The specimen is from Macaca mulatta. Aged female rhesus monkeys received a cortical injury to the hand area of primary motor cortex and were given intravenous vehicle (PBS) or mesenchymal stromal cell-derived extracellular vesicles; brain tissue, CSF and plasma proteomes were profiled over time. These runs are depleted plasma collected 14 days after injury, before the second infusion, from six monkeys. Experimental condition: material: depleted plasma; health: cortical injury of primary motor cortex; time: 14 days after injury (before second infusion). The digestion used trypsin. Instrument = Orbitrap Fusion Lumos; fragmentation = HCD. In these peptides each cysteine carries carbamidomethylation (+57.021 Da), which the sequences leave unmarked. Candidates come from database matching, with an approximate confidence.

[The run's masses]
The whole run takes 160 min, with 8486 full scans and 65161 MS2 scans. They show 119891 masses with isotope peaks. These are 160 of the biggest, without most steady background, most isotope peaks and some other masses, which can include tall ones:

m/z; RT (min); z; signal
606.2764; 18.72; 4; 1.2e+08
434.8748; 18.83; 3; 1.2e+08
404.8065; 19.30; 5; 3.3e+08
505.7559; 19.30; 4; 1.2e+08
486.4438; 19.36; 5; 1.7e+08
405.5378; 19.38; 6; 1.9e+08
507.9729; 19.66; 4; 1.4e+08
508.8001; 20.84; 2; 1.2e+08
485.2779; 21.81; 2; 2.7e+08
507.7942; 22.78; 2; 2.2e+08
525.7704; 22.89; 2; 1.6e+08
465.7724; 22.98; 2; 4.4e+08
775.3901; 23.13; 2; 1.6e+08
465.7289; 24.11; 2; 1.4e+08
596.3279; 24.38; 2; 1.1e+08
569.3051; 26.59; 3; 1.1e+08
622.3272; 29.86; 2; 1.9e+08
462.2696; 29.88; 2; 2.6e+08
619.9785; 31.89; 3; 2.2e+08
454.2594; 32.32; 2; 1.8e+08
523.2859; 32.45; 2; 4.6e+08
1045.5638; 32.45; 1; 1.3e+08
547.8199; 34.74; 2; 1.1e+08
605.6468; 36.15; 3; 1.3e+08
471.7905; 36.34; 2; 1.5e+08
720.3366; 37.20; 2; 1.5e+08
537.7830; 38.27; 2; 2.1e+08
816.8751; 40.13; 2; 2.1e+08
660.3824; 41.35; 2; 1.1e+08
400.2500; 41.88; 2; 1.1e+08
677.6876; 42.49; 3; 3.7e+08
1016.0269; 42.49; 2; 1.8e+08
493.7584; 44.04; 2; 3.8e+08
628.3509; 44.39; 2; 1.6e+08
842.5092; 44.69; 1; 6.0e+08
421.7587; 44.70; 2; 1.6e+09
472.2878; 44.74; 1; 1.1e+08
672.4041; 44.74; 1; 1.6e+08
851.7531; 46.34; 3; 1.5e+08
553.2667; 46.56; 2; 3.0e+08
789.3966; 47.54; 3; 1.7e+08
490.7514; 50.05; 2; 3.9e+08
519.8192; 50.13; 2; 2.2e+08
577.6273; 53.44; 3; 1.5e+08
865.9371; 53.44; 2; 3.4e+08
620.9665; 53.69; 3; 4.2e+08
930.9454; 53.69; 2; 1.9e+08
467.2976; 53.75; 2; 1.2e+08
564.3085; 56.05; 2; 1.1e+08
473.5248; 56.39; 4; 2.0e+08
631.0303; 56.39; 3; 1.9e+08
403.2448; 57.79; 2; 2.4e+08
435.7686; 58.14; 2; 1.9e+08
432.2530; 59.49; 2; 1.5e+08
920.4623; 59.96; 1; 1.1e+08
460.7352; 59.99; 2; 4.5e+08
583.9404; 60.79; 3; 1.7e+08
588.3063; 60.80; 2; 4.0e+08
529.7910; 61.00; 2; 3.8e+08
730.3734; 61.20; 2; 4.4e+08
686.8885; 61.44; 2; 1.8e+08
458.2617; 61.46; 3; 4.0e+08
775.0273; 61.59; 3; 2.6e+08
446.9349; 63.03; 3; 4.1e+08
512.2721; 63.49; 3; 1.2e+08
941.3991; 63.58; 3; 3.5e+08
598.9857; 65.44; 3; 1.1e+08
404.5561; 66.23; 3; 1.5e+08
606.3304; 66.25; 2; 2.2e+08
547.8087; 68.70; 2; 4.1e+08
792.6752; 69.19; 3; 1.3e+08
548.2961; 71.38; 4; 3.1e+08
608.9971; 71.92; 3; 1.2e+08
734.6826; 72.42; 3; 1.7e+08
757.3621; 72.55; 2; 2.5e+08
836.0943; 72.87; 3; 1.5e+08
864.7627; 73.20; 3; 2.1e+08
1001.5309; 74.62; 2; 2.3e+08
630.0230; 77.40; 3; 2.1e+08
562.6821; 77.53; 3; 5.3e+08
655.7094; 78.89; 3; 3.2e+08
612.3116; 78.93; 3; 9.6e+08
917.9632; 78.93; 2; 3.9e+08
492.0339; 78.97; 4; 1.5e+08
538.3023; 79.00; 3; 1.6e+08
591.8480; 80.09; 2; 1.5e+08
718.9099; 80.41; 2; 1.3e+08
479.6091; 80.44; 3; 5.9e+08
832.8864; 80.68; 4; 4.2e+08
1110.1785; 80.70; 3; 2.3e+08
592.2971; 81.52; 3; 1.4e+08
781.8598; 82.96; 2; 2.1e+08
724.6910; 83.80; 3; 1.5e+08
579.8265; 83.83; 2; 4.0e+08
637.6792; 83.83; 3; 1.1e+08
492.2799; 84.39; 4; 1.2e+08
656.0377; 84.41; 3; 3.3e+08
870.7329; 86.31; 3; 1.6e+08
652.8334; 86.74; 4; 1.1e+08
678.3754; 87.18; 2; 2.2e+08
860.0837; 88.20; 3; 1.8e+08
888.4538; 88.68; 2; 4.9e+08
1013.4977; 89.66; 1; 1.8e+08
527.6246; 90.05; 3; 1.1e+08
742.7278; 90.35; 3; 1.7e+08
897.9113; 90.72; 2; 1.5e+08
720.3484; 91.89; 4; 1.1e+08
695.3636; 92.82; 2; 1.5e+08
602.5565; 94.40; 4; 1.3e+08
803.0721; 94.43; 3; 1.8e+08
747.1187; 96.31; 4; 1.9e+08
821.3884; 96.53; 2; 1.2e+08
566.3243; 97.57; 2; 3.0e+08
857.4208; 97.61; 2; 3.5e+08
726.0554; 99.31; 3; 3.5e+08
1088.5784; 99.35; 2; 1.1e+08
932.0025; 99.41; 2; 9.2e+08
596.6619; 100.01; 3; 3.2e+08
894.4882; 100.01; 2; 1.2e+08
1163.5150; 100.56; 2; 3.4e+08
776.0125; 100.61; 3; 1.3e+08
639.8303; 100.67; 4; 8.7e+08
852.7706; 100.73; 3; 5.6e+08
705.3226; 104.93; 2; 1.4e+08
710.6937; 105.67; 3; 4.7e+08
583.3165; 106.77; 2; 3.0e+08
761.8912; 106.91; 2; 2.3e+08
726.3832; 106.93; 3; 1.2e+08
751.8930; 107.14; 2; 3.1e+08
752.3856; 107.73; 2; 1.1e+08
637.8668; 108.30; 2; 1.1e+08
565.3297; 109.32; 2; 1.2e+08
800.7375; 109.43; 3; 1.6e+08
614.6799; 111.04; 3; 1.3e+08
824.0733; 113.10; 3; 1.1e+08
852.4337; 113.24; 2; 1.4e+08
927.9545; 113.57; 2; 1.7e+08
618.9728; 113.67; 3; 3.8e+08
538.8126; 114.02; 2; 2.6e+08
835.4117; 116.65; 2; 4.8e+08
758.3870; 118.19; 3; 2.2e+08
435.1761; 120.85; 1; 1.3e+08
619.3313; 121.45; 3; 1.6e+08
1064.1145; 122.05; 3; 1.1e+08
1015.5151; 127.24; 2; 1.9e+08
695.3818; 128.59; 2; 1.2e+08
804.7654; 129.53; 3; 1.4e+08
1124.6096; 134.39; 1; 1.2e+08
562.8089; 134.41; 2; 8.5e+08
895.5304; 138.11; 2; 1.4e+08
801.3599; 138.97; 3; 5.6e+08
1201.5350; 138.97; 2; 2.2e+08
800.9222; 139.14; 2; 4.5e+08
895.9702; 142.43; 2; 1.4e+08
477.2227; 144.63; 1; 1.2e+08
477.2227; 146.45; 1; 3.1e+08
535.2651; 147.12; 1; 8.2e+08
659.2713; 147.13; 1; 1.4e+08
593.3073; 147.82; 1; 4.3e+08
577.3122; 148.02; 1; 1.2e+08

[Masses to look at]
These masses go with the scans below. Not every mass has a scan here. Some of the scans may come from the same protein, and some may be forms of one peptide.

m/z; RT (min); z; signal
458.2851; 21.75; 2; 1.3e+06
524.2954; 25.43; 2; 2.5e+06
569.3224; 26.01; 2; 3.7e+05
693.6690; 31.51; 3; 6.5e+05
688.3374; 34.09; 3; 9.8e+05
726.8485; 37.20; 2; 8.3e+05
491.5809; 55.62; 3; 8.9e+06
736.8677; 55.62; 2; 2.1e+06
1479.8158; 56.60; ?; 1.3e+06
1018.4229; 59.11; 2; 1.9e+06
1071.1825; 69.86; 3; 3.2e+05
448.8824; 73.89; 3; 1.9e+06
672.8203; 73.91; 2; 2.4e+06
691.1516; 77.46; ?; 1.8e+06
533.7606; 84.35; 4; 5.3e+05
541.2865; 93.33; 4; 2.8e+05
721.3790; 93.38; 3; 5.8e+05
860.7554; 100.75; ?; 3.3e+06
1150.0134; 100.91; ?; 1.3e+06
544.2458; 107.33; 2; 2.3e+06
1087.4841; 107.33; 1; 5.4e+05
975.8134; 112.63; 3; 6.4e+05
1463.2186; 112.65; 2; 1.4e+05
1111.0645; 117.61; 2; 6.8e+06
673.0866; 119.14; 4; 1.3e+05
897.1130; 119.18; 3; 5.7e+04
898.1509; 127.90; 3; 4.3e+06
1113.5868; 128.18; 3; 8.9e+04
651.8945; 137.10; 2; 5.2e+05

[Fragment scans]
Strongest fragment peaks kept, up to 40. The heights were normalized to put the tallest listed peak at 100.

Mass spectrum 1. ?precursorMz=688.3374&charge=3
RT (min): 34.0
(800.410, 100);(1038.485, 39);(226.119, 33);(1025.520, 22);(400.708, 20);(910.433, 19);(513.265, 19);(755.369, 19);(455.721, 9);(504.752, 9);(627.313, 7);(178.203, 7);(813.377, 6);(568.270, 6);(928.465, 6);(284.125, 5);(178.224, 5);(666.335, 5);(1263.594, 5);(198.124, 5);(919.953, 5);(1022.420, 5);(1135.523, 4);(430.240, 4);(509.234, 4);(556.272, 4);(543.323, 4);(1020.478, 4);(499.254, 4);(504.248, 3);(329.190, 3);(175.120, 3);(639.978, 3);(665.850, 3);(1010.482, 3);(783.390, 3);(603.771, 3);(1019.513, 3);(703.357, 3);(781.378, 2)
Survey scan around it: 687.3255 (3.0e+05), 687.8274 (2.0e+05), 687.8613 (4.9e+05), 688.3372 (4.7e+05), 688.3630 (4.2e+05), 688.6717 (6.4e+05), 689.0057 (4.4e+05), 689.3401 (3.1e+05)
Likeliest peptide: AGP[Oxidation]P[Oxidation]GSKGAPGEPQPCLTGPR (tentative, 45%); or AGPP[Oxidation]GSKGAP[Oxidation]GEPQPCLTGPR (doubtful, 10%)
Protein: Ficolin 2 (LOC100427524, F7BQZ1), if the peptide is right
Peaks accounted for, taking the likeliest candidate: 175.120: y_1 | 329.190: y_3 | 430.240: y_4 | 543.323: y_5 | 703.357: y_6 | 800.410: y_7 | 400.708: y_7++ | 928.465: y_8 | 1025.520: y_9 | 513.265: y_9++ | 627.313: b_7 | 755.369: b_9 | 1038.485: b_12 | 1135.523: b_13 | 568.270: b_13++ | 1263.594: b_14 | 783.390: y_7-NH3 | 504.752: y_9-NH3++ | 1020.478: b_12-H2O | 198.124: internal PQ-CO | 226.119: internal PQ | 284.125: internal GP[Oxidation]P[Oxidation] | 499.254: internal P[Oxidation]P[Oxidation]GSK | 509.234: internal PGEPQ | 556.272: internal P[Oxidation]P[Oxidation]GSKG

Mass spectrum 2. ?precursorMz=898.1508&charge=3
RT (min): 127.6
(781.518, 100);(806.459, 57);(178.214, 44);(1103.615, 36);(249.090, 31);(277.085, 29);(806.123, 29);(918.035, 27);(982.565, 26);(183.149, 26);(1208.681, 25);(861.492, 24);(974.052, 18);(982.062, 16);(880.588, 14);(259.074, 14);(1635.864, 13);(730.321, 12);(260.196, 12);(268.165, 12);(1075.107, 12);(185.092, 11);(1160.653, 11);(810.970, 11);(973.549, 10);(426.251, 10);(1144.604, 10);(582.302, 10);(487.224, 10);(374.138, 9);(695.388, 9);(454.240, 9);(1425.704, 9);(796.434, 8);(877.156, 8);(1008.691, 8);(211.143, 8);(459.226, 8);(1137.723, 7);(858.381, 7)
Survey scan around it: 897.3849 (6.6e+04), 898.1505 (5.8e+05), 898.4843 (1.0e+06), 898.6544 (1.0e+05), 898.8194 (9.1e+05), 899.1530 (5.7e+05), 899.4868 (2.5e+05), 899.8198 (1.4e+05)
Likeliest peptide: unidentified

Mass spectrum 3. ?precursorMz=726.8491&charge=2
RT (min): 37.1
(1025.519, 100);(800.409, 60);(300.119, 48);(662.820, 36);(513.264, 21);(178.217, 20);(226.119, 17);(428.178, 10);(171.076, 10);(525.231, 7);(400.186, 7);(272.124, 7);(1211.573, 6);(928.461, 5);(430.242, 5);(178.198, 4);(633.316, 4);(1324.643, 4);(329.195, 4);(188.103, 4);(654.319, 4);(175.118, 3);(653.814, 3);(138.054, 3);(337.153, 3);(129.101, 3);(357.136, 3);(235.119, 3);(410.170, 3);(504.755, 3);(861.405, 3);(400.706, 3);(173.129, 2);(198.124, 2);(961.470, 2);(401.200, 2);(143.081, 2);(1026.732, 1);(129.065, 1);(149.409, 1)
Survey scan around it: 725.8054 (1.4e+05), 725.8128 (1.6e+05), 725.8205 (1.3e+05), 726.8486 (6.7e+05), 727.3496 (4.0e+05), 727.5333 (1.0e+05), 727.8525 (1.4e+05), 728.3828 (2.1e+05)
Likeliest peptide: GAP[Oxidation]GEPQPCLTGPR (leaning, 75%)
Protein: Ficolin 2 (LOC100427524, F7BQZ1), if the peptide is right
Peaks accounted for: 175.118: y_1 | 329.195: y_3 | 430.242: y_4 | 800.409: y_7 | 400.706: y_7++ | 928.461: y_8 | 1025.519: y_9 | 513.264: y_9++ | 1211.573: y_11 | 1324.643: y_12 | 662.820: y_12++ | 129.065: b_2 | 428.178: b_5 | 525.231: b_6 | 504.755: y_9-NH3++ | 653.814: y_12-H2O++ | 410.170: b_5-H2O | 400.186: a_5 | 143.081: internal P[Oxidation]G-CO | 171.076: internal P[Oxidation]G | 198.124: internal PQ-CO | 226.119: internal PQ | 300.119: internal P[Oxidation]GE | 654.319: y_12-H2O++ 13C

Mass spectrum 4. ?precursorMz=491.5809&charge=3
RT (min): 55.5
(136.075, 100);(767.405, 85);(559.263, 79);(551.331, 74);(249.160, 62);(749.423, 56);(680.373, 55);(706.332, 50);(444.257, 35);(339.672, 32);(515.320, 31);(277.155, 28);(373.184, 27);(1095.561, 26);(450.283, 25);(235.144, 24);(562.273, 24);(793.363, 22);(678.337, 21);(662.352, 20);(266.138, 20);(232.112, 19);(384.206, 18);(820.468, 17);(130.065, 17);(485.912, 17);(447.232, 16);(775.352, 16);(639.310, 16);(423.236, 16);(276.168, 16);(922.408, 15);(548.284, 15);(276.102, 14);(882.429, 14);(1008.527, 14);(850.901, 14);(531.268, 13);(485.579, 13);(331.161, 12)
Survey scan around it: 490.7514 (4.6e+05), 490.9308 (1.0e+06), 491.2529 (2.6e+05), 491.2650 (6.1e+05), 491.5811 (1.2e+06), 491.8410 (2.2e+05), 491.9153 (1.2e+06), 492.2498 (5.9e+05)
Likeliest peptide: TRDWFSETFRK (confident, 99%)
Protein: Apolipoprotein C-I, basic form (APOC1B, H9FNA4) (or a close relative)
Peaks accounted for: 450.283: y_3 | 551.331: y_4 | 276.168: y_4++ | 680.373: y_5 | 767.405: y_6 | 384.206: y_6++ | 373.184: b_3 | 559.263: b_4 | 706.332: b_5 | 793.363: b_6 | 922.408: b_7 | 775.352: b_6-H2O | 531.268: a_4 | 678.337: a_5 | 485.579: p-H2O+++ | 485.912: p-H2O+++ 13C
Likely interfering peptide: IYVSGMAPHPSLAK/3 at m/z 490.93, with 277.155: b_2 | 515.320: y_5 | 820.468: y_8 | 1008.527: y_10 | 1095.561: y_11

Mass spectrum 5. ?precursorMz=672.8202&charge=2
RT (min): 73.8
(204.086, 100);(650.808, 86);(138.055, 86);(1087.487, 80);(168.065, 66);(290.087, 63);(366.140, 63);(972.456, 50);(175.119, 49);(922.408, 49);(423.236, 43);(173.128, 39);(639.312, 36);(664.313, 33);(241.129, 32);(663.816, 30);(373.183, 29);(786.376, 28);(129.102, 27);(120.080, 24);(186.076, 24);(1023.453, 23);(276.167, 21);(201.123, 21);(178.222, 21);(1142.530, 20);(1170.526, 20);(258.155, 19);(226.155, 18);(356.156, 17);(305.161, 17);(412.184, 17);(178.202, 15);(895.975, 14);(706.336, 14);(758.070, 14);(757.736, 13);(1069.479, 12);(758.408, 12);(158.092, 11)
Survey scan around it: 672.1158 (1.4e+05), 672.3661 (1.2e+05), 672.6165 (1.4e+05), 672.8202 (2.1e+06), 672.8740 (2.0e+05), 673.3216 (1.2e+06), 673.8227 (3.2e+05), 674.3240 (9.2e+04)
Against scan 4, the neutral mass is about 128.10 Da lighter. Recurring here: that scan's b_3, b_5 and b_7. Shifted by that mass: scan 4's y_4 to 423.236 (y_3 here), y_6 to 639.312 (y_5 here).
Likeliest peptide: TRDWFSETFR (confident, 99%)
Protein: Apolipoprotein C-I, basic form (APOC1B, H9FNA4) (or a close relative)
Peaks accounted for: 175.119: y_1 | 423.236: y_3 | 639.312: y_5 | 786.376: y_6 | 972.456: y_7 | 1087.487: y_8 | 258.155: b_2 | 373.183: b_3 | 706.336: b_5 | 922.408: b_7 | 1023.453: b_8 | 1170.526: b_9 | 158.092: y_1-NH3 | 305.161: y_2-NH3 | 1069.479: y_8-H2O | 241.129: b_2-NH3 | 356.156: b_3-NH3 | 1142.530: a_9 | 663.816: p-H2O++ | 664.313: p-NH3++ | 120.080: imm(F)

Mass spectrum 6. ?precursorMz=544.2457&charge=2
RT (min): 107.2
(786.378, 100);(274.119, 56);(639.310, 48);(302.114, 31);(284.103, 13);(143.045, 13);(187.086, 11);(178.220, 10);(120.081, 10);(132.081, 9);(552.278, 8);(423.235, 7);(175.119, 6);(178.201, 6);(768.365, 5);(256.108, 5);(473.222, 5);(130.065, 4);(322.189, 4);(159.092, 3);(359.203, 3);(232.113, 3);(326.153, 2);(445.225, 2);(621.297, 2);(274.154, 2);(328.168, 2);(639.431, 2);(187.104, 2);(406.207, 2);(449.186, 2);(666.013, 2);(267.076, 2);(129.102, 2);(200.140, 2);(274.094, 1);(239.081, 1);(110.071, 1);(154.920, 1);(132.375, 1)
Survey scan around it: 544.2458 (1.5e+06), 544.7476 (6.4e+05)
Against scan 5, this peptide measures about 257.15 Da lighter. The peaks in common include scan 5's y_1, y_3, y_5 and y_6. Moved by the same mass: that scan's b_5 to 449.186 (b_3 here).
Likeliest peptide: DWFSETFR (confident, 99%)
Protein: Apolipoprotein C-I, basic form (APOC1B, H9FNA4) (or a close relative)
Peaks accounted for: 175.119: y_1 | 322.189: y_2 | 423.235: y_3 | 552.278: y_4 | 639.310: y_5 | 786.378: y_6 | 302.114: b_2 | 449.186: b_3 | 406.207: y_3-NH3 | 621.297: y_5-H2O | 768.365: y_6-H2O | 284.103: b_2-H2O | 274.119: a_2 | 120.081: imm(F) | 159.092: imm(W)

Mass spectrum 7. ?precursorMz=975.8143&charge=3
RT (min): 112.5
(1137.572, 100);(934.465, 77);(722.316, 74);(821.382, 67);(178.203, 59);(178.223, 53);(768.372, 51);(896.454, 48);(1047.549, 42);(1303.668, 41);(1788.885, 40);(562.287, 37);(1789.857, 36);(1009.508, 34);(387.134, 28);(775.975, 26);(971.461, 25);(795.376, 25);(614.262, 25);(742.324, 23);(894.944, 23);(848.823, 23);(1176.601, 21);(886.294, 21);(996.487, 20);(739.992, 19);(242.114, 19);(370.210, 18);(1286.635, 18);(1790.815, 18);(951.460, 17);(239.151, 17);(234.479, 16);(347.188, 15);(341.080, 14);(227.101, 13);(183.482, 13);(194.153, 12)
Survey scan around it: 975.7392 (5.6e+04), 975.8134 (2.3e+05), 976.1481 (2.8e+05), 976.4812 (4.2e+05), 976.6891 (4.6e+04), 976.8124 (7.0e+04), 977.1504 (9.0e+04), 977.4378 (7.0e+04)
Likeliest peptide: [Acetyl]-AQKPPACTLQPECVQQLLVCSQEAK (confident, 98%)
Protein: Cytidine deaminase (CDA, A0A5F8AKG9)
Peaks accounted for: 347.188: y_3 | 562.287: y_5 | 722.316: y_6 | 821.382: y_7 | 934.465: y_8 | 1047.549: y_9 | 1303.668: y_11 | 1788.885: y_15 | 894.944: y_15++ | 242.114: b_2 | 370.210: b_3 | 795.376: b_7 | 1009.508: b_9 | 1137.572: b_10 | 996.487: b_17++ | 1286.635: y_11-NH3 | 227.101: internal PE | 387.134: internal PEC | 614.262: internal PECVQ | 742.324: internal PECVQQ

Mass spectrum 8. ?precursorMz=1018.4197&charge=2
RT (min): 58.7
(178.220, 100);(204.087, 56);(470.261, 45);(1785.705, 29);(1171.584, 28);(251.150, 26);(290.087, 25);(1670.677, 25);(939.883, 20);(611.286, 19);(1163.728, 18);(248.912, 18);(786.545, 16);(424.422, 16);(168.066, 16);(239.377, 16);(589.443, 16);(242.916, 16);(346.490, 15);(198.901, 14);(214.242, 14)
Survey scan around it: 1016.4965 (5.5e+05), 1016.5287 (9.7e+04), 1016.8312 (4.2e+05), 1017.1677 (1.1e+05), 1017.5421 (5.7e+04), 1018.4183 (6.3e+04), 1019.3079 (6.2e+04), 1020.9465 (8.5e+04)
Likeliest peptide: LHDTLDYECYDGYESR (tentative, 60%)
Protein: Sushi domain-containing protein (EGK_01829, G7MF06), if the peptide is right
Peaks accounted for: 611.286: y_5 | 1670.677: y_13 | 1785.705: y_14 | 251.150: b_2

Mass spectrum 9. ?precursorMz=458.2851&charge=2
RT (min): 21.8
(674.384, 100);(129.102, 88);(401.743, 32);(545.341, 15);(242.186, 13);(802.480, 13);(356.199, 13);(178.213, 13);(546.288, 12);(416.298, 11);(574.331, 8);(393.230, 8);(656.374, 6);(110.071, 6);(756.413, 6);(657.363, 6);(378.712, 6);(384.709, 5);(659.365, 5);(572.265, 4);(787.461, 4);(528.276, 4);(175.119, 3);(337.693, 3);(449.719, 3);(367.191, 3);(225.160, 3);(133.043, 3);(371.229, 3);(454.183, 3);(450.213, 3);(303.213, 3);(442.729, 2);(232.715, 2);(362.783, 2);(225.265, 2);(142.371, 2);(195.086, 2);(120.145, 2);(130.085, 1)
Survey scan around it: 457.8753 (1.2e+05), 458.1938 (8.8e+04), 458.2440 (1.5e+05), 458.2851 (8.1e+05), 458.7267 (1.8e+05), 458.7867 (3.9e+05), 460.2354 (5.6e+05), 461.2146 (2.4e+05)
Likeliest peptide: LKEEIRK (fairly confident, 85%)
Peaks accounted for: 303.213: y_2 | 416.298: y_3 | 545.341: y_4 | 674.384: y_5 | 337.693: y_5++ | 802.480: y_6 | 401.743: y_6++ | 242.186: b_2 | 371.229: b_3 | 129.102: y_1-H2O | 130.085: y_1-NH3 | 656.374: y_5-H2O | 393.230: y_6-NH3++ | 225.160: b_2-NH3 | 528.276: internal EEIR

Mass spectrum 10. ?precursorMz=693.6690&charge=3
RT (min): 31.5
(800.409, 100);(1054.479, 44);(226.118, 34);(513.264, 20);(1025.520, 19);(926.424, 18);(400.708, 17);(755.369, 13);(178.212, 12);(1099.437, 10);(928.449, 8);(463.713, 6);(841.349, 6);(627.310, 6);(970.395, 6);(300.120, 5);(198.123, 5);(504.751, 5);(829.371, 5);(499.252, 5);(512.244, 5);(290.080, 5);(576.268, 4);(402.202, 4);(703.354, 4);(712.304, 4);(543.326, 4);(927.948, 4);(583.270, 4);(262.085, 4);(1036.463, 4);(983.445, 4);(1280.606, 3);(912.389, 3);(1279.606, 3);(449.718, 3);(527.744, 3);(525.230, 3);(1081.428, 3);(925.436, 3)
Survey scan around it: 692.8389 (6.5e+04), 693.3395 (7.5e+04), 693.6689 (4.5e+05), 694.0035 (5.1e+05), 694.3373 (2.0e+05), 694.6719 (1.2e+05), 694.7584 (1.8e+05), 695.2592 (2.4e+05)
Likeliest peptide: AGP[Oxidation]P[Oxidation]GSKGAP[Oxidation]GEPQPCLTGPR (doubtful, 30%)
Protein: Ficolin 2 (LOC100427524, F7BQZ1), if the peptide is right
Peaks accounted for: 543.326: y_5 | 703.354: y_6 | 800.409: y_7 | 400.708: y_7++ | 1025.520: y_9 | 513.264: y_9++ | 627.310: b_7 | 755.369: b_9 | 925.436: b_11 | 1054.479: b_12 | 527.744: b_12++ | 576.268: b_13++ | 504.751: y_9-NH3++ | 1036.463: b_12-H2O | 198.123: internal PQ-CO | 226.118: internal PQ | 300.120: internal P[Oxidation]GE | 499.252: internal P[Oxidation]P[Oxidation]GSK | 525.230: internal P[Oxidation]GEPQ

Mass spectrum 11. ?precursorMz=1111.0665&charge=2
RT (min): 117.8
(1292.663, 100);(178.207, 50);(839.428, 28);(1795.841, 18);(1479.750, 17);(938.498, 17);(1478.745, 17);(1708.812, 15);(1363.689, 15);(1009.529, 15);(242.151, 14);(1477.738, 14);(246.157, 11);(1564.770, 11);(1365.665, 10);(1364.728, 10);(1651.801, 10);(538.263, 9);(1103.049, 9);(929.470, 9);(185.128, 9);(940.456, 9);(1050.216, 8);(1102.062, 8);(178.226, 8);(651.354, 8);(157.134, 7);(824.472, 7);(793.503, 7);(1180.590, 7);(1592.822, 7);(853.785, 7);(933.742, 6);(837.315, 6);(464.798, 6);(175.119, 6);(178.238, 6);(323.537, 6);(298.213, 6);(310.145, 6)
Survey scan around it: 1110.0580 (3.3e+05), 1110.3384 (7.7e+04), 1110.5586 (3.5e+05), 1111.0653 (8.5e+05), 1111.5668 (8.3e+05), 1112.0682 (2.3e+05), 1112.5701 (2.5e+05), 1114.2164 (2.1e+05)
Likeliest peptide: AILQSGSSNAPWAVTSLYEAR (confident, 99%)
Protein: Carboxylic ester hydrolase (BCHE, H9FXZ3)
Peaks accounted for: 175.119: y_1 | 246.157: y_2 | 538.263: y_4 | 651.354: y_5 | 839.428: y_7 | 938.498: y_8 | 1009.529: y_9 | 1292.663: y_11 | 1363.689: y_12 | 1477.738: y_13 | 1564.770: y_14 | 1651.801: y_15 | 1708.812: y_16 | 1795.841: y_17 | 185.128: b_2 | 298.213: b_3 | 929.470: b_10 | 1365.665: b_14-NH3 | 157.134: a_2 | 1102.062: p-H2O++ | 242.151: internal LQ | 1478.745: y_13 13C | 1479.750: y_13 13C2

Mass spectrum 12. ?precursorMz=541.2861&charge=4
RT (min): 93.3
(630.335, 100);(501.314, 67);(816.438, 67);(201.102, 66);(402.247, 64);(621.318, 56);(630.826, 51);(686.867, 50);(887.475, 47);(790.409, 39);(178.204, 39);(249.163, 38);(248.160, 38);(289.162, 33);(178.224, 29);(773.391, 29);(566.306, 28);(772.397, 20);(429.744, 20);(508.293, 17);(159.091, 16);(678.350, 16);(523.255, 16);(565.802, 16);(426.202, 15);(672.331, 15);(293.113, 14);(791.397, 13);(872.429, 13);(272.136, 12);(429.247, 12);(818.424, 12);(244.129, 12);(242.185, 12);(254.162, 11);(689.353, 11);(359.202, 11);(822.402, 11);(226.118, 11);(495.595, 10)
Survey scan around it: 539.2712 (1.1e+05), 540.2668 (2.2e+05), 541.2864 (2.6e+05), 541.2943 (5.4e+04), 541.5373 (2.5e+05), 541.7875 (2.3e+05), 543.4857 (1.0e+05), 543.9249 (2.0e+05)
Likeliest peptide: LKEFGNTLEDKAWEVINR (confident, 99%)
Protein: Apolipoprotein C-I, basic form (APOC1B, H9FNA4)
Peaks accounted for: 289.162: y_2 | 402.247: y_3 | 501.314: y_4 | 816.438: y_6 | 887.475: y_7 | 508.293: y_8++ | 565.802: y_9++ | 686.867: y_11++ | 242.185: b_2 | 790.409: b_7 | 272.136: y_2-NH3 | 621.318: y_10-H2O++ | 678.350: y_11-NH3++ | 672.331: b_6-NH3 | 772.397: b_7-H2O | 773.391: b_7-NH3 | 822.402: b_14-H2O++ | 872.429: b_15-NH3++ | 244.129: internal DK | 159.091: imm(W)

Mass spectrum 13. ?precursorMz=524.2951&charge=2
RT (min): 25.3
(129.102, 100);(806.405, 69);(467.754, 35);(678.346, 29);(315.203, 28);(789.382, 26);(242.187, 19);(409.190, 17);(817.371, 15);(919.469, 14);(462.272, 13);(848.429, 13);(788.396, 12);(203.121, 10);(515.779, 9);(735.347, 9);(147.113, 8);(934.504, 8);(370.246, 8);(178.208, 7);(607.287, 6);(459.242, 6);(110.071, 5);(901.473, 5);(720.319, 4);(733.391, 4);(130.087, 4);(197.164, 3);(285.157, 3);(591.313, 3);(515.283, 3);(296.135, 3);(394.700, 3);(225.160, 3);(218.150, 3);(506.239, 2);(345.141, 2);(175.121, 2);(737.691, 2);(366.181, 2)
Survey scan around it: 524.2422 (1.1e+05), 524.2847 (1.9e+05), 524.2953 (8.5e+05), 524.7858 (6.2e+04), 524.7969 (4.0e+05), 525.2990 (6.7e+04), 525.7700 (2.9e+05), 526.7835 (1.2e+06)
Likeliest peptide: IKQSEFPAK (confident, 99%)
Protein: Apolipoprotein C-I, basic form (APOC1B, H9FNA4)
Peaks accounted for: 147.113: y_1 | 218.150: y_2 | 315.203: y_3 | 462.272: y_4 | 591.313: y_5 | 678.346: y_6 | 806.405: y_7 | 934.504: y_8 | 467.754: y_8++ | 242.187: b_2 | 370.246: b_3 | 733.391: b_6 | 901.473: b_8 | 129.102: y_1-H2O | 130.087: y_1-NH3 | 788.396: y_7-H2O | 789.382: y_7-NH3 | 394.700: y_7-H2O++ | 459.242: y_8-NH3++ | 225.160: b_2-NH3 | 515.779: p-NH3++ | 345.141: internal QSE

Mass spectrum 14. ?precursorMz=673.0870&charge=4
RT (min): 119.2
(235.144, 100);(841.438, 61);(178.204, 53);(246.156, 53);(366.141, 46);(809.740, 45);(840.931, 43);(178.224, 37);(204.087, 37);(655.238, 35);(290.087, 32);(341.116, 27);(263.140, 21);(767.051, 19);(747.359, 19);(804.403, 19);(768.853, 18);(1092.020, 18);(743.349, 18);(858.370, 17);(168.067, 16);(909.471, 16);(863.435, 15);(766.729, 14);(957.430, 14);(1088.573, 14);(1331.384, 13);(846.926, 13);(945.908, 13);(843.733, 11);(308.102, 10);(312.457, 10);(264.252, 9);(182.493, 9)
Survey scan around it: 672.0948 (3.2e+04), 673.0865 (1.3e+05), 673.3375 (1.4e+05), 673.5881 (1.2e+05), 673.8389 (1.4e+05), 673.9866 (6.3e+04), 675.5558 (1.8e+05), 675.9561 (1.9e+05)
Likeliest peptide: YVEGYFLHPTGLELLVDHGSTDAR (fairly confident, 90%)
Protein: Amine oxidase (EGK_14339, G7MNG0)
Peaks accounted for: 246.156: y_2 | 743.349: y_7 | 858.370: y_8 | 957.430: y_9 | 840.931: y_16++ | 909.471: y_17++ | 766.729: y_21+++ | 809.740: y_22+++ | 263.140: b_2 | 235.144: a_2 | 841.438: y_16++ 13C

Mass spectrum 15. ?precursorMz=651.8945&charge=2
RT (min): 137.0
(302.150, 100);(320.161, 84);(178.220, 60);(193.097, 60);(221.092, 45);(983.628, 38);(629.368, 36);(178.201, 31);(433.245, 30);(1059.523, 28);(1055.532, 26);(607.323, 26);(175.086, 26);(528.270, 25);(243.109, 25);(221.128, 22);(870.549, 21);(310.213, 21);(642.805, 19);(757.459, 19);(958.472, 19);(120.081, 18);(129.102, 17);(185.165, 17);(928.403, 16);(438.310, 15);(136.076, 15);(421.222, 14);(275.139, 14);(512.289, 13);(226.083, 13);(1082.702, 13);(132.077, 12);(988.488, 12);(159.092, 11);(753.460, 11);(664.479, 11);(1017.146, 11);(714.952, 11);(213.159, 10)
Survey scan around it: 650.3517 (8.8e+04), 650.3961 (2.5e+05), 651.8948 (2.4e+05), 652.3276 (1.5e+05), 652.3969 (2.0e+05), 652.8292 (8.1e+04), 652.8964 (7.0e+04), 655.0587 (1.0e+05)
Likeliest peptide: KLM[Oxidation]IKQGLLDK (tentative, 50%)
Protein: H/ACA ribonucleoprotein complex subunit DKC1 (EGK_21116, G7NSM8), if the peptide is right
Peaks accounted for: 129.102: y_1-H2O | 438.310: b_4-CH4SO

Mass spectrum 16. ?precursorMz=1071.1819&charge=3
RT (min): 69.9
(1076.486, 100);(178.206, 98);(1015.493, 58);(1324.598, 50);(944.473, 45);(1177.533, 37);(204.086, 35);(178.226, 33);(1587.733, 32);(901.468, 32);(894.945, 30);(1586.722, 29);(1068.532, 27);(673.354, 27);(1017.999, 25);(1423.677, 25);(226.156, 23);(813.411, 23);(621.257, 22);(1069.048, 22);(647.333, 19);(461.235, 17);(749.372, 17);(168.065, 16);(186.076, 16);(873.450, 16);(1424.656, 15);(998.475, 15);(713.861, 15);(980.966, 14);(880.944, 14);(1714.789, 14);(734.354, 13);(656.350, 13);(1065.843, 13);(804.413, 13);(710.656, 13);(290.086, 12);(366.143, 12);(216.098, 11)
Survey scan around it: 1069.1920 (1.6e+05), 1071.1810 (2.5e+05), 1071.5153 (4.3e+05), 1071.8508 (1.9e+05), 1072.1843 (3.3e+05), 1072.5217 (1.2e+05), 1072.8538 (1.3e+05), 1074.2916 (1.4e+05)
Likeliest peptide: not identified

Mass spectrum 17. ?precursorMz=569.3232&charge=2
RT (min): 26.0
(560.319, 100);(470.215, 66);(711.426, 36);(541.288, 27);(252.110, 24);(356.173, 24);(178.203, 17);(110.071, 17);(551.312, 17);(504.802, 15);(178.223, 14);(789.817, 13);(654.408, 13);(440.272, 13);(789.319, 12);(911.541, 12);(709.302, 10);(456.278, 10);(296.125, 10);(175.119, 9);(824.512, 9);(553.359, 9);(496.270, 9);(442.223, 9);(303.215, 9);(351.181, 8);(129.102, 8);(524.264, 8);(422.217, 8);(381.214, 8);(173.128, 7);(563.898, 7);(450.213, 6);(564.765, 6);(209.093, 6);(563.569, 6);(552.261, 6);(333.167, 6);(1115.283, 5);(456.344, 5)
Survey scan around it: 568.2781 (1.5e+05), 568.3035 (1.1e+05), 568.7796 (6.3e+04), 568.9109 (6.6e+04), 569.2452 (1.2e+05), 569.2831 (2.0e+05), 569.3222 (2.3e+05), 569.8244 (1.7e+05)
Likeliest peptide: EPSLGTLHRK (confident, 99%)
Protein: Amine oxidase (EGK_14339, G7MNG0)
Peaks accounted for: 303.215: y_2 | 440.272: y_3 | 553.359: y_4 | 654.408: y_5 | 711.426: y_6 | 824.512: y_7 | 911.541: y_8 | 456.278: y_8++ | 504.802: y_9++ | 496.270: b_9++ | 129.102: y_1-H2O | 209.093: b_2-H2O | 296.125: b_3-H2O | 560.319: p-H2O++ | 110.071: imm(H)

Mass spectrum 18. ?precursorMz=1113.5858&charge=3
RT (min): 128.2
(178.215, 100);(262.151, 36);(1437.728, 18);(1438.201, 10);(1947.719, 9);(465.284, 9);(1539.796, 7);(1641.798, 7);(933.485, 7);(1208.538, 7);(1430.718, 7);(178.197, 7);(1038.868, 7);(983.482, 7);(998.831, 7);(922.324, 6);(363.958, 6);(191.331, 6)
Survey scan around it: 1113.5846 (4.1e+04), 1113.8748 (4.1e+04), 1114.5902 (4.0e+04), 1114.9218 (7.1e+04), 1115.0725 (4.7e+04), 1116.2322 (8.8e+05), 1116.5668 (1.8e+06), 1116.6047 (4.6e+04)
Likeliest peptide: no reliable match

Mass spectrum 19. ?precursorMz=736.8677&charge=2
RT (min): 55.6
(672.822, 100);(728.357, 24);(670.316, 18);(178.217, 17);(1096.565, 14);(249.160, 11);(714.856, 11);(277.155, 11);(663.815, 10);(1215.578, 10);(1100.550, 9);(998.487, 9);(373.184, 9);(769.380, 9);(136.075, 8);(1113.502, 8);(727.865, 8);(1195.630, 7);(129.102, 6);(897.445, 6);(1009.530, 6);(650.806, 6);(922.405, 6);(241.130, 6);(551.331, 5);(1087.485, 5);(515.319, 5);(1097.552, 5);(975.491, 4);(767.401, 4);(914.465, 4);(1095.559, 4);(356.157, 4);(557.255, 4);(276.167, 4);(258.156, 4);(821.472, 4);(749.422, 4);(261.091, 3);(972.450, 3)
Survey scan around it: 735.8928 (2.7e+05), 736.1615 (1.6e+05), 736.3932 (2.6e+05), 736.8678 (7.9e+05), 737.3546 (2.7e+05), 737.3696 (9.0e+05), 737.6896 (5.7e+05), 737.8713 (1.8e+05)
The same neutral mass as scan 4, in a different charge state and at about the same time. The peaks in common include that scan's b_3, b_7, y_4 and y_6.
Likeliest peptide: TRDWFSETFRK (confident, 99%)
Protein: Apolipoprotein C-I, basic form (APOC1B, H9FNA4) (or a close relative)
Peaks accounted for: 551.331: y_4 | 767.401: y_6 | 914.465: y_7 | 1100.550: y_8 | 1215.578: y_9 | 258.156: b_2 | 373.184: b_3 | 922.405: b_7 | 663.815: b_10++ | 129.102: y_1-H2O | 897.445: y_7-NH3 | 241.130: b_2-NH3 | 356.157: b_3-NH3 | 727.865: p-H2O++ | 728.357: p-NH3++
Likely interfering peptide: MELERPGGNEVTQVGSTSYR/3 at m/z 737.35, with 261.091: b_2 | 670.316: y_6 | 769.380: y_7 | 998.487: y_9 | 1097.552: y_10 | 1113.502: b_10

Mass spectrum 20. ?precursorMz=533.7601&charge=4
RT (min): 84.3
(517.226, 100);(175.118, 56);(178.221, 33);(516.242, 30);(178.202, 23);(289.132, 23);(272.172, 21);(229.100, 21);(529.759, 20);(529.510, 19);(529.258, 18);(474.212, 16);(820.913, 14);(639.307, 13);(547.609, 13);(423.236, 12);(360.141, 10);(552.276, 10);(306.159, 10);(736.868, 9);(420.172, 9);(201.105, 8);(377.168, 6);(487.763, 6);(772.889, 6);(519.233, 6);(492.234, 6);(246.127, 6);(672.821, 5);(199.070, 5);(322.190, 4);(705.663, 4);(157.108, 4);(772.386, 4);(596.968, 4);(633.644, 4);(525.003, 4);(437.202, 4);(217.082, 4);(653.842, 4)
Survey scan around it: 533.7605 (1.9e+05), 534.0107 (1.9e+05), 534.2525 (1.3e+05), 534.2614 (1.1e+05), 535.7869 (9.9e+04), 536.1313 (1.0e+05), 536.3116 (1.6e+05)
Relative to scan 5, this peptide measures about 787.39 Da heavier. Shared peaks include that scan's y_1, y_3 and y_5.
Likeliest peptide: QSEFPAKTRDWFSETFR (confident, 99%)
Protein: Apolipoprotein C-I, basic form (APOC1B, H9FNA4)
Peaks accounted for: 175.118: y_1 | 322.190: y_2 | 423.236: y_3 | 552.276: y_4 | 639.307: y_5 | 672.821: y_10++ | 736.868: y_11++ | 772.386: y_12++ | 820.913: y_13++ | 547.609: y_13+++ | 157.108: y_1-H2O | 199.070: b_2-NH3 | 529.258: p-H2O++++ | 529.510: p-NH3++++ | 529.759: p-NH3++++ 13C | 772.889: y_12++ 13C

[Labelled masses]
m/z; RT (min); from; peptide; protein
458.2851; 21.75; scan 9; LKEEIRK; -
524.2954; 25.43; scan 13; IKQSEFPAK; APOC1B
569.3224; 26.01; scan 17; EPSLGTLHRK; Amine oxidase (G7MNG0)
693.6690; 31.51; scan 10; AGP[Oxidation]P[Oxidation]GSKGAP[Oxidation]GEPQPCLTGPR (only a guess); Ficolin 2 (F7BQZ1), if the peptide is right
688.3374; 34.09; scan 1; AGP[Oxidation]P[Oxidation]GSKGAPGEPQPCLTGPR (only a guess); Ficolin 2 (F7BQZ1), if the peptide is right
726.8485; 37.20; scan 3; GAP[Oxidation]GEPQPCLTGPR (uncertain); Ficolin 2 (F7BQZ1), if the peptide is right
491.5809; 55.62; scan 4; TRDWFSETFRK; APOC1B (or a close relative)
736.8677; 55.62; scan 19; TRDWFSETFRK; APOC1B (or a close relative)
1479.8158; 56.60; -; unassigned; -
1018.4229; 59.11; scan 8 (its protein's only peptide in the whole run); LHDTLDYECYDGYESR (uncertain); Sushi domain-containing protein (G7MF06), if the peptide is right (rests on one peptide)
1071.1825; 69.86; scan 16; unassigned; -
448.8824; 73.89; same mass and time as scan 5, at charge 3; TRDWFSETFR; APOC1B (or a close relative)
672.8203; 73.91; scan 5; TRDWFSETFR; APOC1B (or a close relative)
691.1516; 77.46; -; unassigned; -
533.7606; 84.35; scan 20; QSEFPAKTRDWFSETFR; APOC1B
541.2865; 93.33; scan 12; LKEFGNTLEDKAWEVINR; APOC1B
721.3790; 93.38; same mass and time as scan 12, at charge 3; LKEFGNTLEDKAWEVINR; APOC1B
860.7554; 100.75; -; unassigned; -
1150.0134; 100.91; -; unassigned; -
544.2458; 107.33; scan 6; DWFSETFR; APOC1B (or a close relative)
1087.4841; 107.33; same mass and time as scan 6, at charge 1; DWFSETFR; APOC1B (or a close relative)
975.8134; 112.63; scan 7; [Acetyl]-AQKPPACTLQPECVQQLLVCSQEAK; CDA
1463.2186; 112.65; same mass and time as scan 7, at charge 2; [Acetyl]-AQKPPACTLQPECVQQLLVCSQEAK; CDA
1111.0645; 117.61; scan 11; AILQSGSSNAPWAVTSLYEAR; BCHE
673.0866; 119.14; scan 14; YVEGYFLHPTGLELLVDHGSTDAR; Amine oxidase (G7MNG0)
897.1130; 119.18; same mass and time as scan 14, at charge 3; YVEGYFLHPTGLELLVDHGSTDAR; Amine oxidase (G7MNG0)
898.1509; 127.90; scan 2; unassigned; -
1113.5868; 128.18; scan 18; unassigned; -
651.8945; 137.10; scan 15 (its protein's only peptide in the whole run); KLM[Oxidation]IKQGLLDK (uncertain); H/ACA ribonucleoprotein complex subunit DKC1 (G7NSM8), if the peptide is right (rests on one peptide)

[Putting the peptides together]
- Scans 4, 5, 6, 12, 13, 19 and 20: 6 peptides of Apolipoprotein C-I, basic form (APOC1B, H9FNA4). These scans cover residues 37-74 of its 83 residues. 3 of the peptides could also come from a close relative.
- Scans 14 and 17: 2 peptides of Amine oxidase (EGK_14339, G7MNG0). These scans cover residues 24-33 and 210-233 of its 755 residues.